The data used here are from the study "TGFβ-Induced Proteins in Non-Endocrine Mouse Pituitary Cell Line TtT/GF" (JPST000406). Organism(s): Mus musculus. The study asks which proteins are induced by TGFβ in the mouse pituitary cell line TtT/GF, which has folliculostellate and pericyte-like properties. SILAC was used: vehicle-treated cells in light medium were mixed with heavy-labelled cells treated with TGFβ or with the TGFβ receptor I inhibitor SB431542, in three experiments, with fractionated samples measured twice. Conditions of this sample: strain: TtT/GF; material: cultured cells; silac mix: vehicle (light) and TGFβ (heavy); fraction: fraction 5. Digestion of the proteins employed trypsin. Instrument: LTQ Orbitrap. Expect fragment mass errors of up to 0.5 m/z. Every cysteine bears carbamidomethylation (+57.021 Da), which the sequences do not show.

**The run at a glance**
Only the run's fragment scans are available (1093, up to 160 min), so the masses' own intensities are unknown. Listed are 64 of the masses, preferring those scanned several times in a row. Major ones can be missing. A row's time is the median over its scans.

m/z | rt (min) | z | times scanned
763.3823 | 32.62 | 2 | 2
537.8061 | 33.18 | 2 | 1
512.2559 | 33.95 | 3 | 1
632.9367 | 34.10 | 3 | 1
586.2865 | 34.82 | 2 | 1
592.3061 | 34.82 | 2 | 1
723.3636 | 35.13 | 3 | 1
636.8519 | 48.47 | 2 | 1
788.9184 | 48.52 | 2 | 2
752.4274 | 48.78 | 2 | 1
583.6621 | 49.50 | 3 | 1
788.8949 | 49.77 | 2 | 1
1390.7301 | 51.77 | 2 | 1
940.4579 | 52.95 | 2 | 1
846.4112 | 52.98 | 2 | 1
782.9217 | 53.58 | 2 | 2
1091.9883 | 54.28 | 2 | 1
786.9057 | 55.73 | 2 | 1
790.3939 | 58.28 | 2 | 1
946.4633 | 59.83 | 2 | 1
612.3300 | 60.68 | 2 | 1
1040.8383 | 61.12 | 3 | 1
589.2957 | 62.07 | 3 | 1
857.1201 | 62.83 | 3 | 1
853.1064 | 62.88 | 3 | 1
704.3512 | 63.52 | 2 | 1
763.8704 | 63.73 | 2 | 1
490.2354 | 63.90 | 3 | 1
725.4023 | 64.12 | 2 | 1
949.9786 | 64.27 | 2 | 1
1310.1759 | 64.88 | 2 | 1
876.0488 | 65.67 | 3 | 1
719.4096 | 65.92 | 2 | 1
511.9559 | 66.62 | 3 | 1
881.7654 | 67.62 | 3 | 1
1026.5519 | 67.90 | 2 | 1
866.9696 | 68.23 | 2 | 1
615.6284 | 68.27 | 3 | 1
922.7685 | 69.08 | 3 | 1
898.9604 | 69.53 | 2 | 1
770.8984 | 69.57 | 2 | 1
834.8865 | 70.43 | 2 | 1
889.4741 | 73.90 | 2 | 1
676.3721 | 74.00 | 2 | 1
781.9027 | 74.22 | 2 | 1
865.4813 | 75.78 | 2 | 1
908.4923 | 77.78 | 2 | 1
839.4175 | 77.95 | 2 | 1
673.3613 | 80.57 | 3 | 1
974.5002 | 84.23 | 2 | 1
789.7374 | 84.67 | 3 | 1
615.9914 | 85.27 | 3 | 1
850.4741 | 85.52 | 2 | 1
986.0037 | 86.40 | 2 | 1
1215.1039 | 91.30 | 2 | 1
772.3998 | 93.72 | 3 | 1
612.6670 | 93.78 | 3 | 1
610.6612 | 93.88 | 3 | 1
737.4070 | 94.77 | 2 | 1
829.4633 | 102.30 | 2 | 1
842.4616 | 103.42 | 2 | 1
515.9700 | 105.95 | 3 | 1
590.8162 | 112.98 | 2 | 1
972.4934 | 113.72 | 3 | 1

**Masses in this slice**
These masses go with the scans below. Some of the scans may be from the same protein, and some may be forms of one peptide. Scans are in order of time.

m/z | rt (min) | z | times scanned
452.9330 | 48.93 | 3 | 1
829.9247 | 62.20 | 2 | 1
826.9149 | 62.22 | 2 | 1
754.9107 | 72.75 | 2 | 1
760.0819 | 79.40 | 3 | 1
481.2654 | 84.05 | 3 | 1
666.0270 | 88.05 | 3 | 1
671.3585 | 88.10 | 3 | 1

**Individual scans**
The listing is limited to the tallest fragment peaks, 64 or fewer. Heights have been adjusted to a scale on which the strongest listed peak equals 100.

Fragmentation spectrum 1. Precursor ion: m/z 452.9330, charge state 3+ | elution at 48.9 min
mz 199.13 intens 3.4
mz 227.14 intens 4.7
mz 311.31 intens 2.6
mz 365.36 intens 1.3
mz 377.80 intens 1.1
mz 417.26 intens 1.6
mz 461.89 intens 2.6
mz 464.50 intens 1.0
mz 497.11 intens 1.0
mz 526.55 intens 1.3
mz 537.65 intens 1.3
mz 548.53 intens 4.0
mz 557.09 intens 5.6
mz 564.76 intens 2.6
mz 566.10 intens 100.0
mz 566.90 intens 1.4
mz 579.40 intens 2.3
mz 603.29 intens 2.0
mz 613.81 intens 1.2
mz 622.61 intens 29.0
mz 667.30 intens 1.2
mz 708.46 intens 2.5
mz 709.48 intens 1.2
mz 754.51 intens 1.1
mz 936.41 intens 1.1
Annotated peaks: a2 at 199.13 | b2 at 227.14 | y10^2 at 566.10 | y5 at 579.40 | b11^2 at 603.29 | y11^2 at 622.61 | y6 at 708.46 | y6 13C at 709.48
Matches:
* LLGHEVEDVVIK[Label:13C(6)]: 99%

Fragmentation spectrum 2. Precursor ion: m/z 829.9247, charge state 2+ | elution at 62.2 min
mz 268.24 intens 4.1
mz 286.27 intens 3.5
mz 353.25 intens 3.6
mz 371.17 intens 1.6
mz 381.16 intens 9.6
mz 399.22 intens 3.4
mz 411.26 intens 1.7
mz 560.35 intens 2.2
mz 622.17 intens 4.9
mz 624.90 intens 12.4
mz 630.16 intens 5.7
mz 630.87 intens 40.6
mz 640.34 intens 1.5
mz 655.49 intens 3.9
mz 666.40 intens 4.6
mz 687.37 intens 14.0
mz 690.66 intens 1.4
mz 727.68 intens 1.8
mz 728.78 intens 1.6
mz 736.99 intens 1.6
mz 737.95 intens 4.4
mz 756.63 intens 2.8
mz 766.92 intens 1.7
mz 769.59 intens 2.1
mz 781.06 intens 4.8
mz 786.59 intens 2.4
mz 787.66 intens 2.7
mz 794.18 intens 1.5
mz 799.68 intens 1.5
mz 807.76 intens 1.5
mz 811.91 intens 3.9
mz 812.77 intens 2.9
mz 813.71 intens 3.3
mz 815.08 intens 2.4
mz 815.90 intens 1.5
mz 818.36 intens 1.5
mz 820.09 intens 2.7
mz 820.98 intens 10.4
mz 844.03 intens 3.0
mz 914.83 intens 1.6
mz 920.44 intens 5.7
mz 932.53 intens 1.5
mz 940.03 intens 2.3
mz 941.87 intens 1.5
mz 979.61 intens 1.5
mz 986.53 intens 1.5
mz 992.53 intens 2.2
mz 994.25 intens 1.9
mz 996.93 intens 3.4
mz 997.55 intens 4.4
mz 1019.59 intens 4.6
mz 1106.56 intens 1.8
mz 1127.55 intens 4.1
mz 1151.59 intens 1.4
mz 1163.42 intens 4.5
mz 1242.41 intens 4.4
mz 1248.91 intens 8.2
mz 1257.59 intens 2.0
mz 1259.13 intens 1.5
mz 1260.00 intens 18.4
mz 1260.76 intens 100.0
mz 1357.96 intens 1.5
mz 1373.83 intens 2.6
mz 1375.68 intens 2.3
Annotated peaks: b3-H2O at 268.24 | b3 at 286.27 | b4-H2O at 381.16 | b4 at 399.22 | y4 at 560.35 | y11^2 at 630.87 | y12^2 at 687.37 | y13^2 at 737.95 | y6-NH3 at 786.59 | p-H2O^2 at 820.98 | y8 at 1019.59 | y10 at 1163.42 | y11 at 1260.76 | y12 at 1373.83 | b13 at 1375.68
Matches:
* ALTLPGSSENEYIMK[Label:13C(6)]: 99%

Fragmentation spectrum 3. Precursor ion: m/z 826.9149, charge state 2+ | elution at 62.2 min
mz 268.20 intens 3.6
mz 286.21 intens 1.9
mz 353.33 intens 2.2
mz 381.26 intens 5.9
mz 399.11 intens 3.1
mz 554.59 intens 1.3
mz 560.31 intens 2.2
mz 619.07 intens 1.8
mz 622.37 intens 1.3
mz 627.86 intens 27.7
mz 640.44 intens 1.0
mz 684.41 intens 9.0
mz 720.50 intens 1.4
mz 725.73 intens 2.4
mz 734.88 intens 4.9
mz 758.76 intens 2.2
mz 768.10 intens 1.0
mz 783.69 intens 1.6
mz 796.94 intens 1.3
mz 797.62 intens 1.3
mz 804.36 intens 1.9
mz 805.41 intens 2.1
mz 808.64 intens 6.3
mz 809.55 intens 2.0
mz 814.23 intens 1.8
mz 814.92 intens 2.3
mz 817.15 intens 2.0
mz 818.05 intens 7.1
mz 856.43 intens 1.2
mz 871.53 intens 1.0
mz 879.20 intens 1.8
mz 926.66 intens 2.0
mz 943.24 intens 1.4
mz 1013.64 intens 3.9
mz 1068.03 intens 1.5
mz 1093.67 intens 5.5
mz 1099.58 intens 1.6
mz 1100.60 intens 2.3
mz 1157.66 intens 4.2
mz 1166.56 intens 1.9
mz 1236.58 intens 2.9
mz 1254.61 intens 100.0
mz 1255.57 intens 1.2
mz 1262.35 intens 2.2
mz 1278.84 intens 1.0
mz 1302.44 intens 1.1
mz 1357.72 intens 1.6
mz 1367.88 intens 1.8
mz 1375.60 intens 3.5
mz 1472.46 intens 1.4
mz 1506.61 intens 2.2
Compared with scan 2, the neutral mass is about 6.02 Da lighter. Shared peaks include scan 2's b4 and b13. Moved by the same mass, divided by the ion's charge: scan 2's y8 to 1013.64, y10 to 1157.66, y11 to 1254.61, y11^2 to 627.86, y12^2 to 684.41.
Annotated peaks: b3-H2O at 268.20 | b4-H2O at 381.26 | b4 at 399.11 | y11^2 at 627.86 | y12^2 at 684.41 | y13^2 at 734.88 | p-H2O^2 at 818.05 | y8 at 1013.64 | y9 at 1100.60 | y10 at 1157.66 | y11-H2O at 1236.58 | y11 at 1254.61 | y11 13C at 1255.57 | b12 at 1262.35 | b13 at 1375.60 | b14 at 1506.61
Matches:
* ALTLPGSSENEYIMK: 99%

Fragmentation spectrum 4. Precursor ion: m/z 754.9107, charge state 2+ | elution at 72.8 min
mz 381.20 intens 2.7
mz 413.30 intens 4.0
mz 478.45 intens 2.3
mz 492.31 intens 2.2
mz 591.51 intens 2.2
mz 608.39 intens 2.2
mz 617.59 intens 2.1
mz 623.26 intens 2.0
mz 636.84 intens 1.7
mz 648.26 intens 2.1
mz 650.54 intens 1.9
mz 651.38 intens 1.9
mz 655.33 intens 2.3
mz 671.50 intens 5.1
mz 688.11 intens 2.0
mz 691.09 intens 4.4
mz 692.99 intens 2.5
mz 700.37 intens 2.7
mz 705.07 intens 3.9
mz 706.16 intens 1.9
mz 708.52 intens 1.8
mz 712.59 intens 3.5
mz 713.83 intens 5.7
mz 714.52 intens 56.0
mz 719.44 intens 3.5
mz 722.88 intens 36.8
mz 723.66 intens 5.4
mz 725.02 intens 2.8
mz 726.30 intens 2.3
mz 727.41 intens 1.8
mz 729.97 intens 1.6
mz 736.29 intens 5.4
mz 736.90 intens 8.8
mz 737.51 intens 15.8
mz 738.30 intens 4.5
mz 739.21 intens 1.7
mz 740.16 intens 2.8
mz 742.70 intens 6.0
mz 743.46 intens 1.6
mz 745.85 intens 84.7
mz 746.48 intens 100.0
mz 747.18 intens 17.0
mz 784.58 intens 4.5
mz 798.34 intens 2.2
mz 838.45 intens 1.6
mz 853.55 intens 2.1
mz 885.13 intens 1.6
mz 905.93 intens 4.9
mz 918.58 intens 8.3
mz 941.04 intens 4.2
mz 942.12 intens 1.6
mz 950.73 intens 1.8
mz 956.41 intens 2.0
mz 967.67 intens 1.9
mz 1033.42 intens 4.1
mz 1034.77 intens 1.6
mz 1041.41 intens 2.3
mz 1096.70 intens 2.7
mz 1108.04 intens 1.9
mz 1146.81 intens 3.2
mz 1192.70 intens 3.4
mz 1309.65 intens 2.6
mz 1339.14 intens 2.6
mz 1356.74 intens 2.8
Annotated peaks: y3 at 413.30 | b5 at 591.51 | y5 at 671.50 | y11^2 at 691.09 | p-H2O^2 at 745.85 | y6 at 784.58 | y7 at 918.58 | b9 at 1096.70 | y9 at 1146.81 | b10-NH3 at 1192.70 | y10 at 1309.65 | b11 at 1356.74
Matches:
* QAYIDK[Label:13C(6)]LEELM[Oxidation]K[Label:13C(6)]: 99%

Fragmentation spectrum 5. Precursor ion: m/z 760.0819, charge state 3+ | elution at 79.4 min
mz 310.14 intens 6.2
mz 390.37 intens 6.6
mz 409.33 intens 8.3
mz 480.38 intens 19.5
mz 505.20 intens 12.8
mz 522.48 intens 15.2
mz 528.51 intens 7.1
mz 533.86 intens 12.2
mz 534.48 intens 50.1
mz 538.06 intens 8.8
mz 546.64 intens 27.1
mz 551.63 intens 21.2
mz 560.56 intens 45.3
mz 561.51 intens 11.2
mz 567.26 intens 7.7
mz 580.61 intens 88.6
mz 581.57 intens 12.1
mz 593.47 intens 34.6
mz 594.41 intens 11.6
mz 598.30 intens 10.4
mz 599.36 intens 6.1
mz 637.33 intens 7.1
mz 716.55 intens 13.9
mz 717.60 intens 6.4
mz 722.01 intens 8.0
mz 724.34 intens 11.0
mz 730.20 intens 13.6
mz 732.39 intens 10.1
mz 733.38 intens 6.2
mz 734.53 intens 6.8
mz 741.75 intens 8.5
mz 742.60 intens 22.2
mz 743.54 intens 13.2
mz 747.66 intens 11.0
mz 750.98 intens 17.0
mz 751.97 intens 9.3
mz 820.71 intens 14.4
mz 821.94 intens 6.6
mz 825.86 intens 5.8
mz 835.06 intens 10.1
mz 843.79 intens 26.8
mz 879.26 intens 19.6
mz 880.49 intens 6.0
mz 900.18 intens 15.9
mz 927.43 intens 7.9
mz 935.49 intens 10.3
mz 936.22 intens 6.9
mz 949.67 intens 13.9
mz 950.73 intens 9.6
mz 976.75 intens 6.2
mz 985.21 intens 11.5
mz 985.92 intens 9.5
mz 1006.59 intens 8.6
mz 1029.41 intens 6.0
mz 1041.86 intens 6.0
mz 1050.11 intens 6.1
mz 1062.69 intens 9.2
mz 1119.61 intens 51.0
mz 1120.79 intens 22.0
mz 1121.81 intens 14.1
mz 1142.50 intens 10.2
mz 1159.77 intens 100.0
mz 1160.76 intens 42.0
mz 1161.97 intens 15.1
Annotated peaks: y3 at 409.33 | y4 at 480.38 | b5 at 522.48 | b10^2 at 560.56 | y10^2 at 580.61 | y5 at 593.47 | y5 13C at 594.41 | b13^2 at 730.20 | b7 at 732.39 | b7 13C at 733.38 | y7 at 820.71 | b15^2 at 843.79 | y15^2 at 879.26 | b16^2 at 900.18 | b17^2 at 935.49 | y8 at 949.67 | y8 13C at 950.73 | b18^2 at 985.21 | b9 at 1006.59 | y18^2 at 1029.41 | y9 at 1062.69 | b10 at 1119.61 | b10 13C at 1120.79 | y10 at 1159.77 | y10 13C at 1160.76
Matches:
* SK[Label:13C(6)]GDQPLCNIPIENILAVER[Label:13C(6)]: 99%

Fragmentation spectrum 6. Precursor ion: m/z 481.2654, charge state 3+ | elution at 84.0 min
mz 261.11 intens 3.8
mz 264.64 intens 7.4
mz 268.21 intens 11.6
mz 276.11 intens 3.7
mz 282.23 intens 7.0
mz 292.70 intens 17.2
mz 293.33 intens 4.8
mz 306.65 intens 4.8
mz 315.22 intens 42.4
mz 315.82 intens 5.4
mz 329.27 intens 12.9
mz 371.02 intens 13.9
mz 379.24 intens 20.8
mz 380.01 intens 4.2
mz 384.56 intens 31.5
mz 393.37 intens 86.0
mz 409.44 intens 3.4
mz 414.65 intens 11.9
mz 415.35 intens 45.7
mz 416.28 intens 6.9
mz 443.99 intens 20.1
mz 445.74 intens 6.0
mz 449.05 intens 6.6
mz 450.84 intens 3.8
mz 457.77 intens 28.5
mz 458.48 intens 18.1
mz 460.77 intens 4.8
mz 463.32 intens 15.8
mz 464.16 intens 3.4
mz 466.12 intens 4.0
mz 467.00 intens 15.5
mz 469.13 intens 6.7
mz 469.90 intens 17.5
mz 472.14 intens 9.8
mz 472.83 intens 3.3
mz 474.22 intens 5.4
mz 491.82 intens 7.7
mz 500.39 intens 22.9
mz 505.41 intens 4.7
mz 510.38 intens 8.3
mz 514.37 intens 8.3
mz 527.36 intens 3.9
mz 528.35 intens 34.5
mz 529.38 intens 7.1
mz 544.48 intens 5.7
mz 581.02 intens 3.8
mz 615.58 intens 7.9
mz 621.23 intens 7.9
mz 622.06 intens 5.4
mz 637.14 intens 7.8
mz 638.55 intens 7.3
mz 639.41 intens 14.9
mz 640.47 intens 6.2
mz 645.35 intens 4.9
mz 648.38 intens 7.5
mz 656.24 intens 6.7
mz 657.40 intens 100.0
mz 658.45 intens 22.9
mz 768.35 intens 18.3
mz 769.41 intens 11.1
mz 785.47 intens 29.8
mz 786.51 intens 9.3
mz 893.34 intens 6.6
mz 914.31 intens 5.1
Annotated peaks: y2 at 268.21 | b2 at 282.23 | y5^2 or b5^2 at 329.27 | b3-H2O at 379.24 | y6^2 or b6^2 at 393.37 | y3 at 415.35 | y3 13C at 416.28 | b7^2 or y7-H2O^2 at 457.77 | y7^2 at 467.00 | b4 at 510.38 | b8^2 or y8-H2O^2 at 514.37 | y4 at 528.35 | y4 13C at 529.38 | y9^2 at 581.02 | b10^2 at 645.35 | y5 or b5 at 657.40 | y6 or b6 at 785.47
Matches:
* FK[Label:13C(6)]DIFQEIFDK[Label:13C(6)]: 99%

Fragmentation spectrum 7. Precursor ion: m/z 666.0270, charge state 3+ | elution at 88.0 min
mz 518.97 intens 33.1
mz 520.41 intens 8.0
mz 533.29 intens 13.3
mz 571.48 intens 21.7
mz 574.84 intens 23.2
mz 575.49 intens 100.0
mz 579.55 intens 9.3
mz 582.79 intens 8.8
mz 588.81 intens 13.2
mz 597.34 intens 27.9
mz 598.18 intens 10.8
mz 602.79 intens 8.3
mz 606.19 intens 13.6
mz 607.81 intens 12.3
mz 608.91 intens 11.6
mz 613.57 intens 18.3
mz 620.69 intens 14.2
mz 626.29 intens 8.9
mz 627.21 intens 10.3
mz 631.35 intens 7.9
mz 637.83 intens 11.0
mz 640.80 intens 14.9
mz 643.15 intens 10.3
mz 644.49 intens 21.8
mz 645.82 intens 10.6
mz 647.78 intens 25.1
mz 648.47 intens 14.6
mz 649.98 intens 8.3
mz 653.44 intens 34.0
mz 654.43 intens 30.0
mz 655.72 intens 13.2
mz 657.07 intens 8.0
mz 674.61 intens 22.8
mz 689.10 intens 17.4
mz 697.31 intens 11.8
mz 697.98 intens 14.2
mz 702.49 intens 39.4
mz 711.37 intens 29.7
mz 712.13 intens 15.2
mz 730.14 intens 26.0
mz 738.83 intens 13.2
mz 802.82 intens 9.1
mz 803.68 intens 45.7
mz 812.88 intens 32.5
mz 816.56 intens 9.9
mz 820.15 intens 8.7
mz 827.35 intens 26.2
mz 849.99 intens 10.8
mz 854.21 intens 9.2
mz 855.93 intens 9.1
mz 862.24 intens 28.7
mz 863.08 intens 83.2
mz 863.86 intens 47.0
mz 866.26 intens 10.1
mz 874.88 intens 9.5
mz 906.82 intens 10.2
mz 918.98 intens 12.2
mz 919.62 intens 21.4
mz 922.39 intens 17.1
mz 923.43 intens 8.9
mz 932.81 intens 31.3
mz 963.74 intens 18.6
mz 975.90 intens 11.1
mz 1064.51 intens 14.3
Annotated peaks: b5 at 520.41 | y5 at 575.49 | y10^2 at 606.19 | b6-H2O at 631.35 | y6 or y11^2 at 674.61 | b12-H2O^2 at 702.49 | b12^2 at 711.37 | y7 at 803.68 | y13^2 at 812.88 | b14^2 at 816.56 | y14^2 at 863.08 | b15^2 at 866.26 | y15^2 at 919.62 | y8 at 932.81 | b9 at 1064.51
Matches:
* ASITFEHMFEEVPIVIK[Label:13C(6)]: 99%

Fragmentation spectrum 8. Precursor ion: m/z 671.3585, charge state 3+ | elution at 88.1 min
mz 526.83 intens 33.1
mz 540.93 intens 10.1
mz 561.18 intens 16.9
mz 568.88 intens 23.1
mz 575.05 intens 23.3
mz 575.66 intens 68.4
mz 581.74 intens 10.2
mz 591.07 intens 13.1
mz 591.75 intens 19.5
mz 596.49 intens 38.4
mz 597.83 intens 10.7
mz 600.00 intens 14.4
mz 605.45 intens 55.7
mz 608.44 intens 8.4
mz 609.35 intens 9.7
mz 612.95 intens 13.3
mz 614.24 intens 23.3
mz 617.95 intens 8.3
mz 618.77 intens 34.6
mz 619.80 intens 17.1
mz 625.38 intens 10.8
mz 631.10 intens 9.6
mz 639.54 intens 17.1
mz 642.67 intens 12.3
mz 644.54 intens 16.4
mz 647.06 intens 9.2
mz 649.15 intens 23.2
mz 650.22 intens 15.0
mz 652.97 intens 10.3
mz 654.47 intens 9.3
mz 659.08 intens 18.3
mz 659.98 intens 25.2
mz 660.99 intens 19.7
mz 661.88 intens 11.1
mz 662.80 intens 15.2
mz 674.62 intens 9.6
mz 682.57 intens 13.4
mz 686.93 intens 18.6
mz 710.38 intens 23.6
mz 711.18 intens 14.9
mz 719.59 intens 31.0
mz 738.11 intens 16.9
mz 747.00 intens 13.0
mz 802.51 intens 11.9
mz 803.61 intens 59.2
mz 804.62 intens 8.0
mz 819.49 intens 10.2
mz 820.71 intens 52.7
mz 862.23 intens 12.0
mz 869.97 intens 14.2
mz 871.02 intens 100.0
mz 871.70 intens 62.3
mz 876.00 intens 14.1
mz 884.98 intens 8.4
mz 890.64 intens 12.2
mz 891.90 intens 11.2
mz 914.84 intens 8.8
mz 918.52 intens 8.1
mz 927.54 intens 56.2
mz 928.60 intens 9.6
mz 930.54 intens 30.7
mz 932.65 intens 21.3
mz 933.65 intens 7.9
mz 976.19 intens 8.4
Against scan 7, the neutral mass is about 15.99 Da heavier. Recurring here: that scan's y5, y7 and y8. Moved by the same mass, divided by the ion's charge: scan 7's b12^2 to 719.59, y13^2 to 820.71, y14^2 to 871.02, y15^2 to 927.54.
Annotated peaks: y5 at 575.66 | b10-H2O^2 at 596.49 | b10^2 at 605.45 | y15^3 at 618.77 | y6 at 674.62 | y11^2 at 682.57 | b12^2 at 719.59 | y12^2 at 747.00 | y7 at 803.61 | y7 13C at 804.62 | y13^2 at 820.71 | y14^2 at 871.02 | y15^2 at 927.54 | b16^2 at 930.54 | y8 at 932.65
Matches:
* ASITFEHM[Oxidation]FEEVPIVIK[Label:13C(6)]: 98%

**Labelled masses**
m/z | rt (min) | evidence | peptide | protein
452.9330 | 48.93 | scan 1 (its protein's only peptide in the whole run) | LLGHEVEDVVIK[Label:13C(6)] | Upf1 (rests on one peptide)
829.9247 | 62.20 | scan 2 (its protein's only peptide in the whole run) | ALTLPGSSENEYIMK[Label:13C(6)] | Cse1l (rests on one peptide)
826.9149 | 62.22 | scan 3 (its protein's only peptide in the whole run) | ALTLPGSSENEYIMK | Cse1l (rests on one peptide)
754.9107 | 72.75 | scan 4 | QAYIDK[Label:13C(6)]LEELM[Oxidation]K[Label:13C(6)] | Hsph1
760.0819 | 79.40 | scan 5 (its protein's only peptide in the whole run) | SK[Label:13C(6)]GDQPLCNIPIENILAVER[Label:13C(6)] | Rasa3 (rests on one peptide)
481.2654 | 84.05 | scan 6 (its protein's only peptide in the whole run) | FK[Label:13C(6)]DIFQEIFDK[Label:13C(6)] | Idh2 (rests on one peptide)
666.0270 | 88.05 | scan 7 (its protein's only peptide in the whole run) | ASITFEHMFEEVPIVIK[Label:13C(6)] | Eif3h (rests on one peptide)
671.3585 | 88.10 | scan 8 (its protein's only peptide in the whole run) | ASITFEHM[Oxidation]FEEVPIVIK[Label:13C(6)] | Eif3h (rests on one peptide)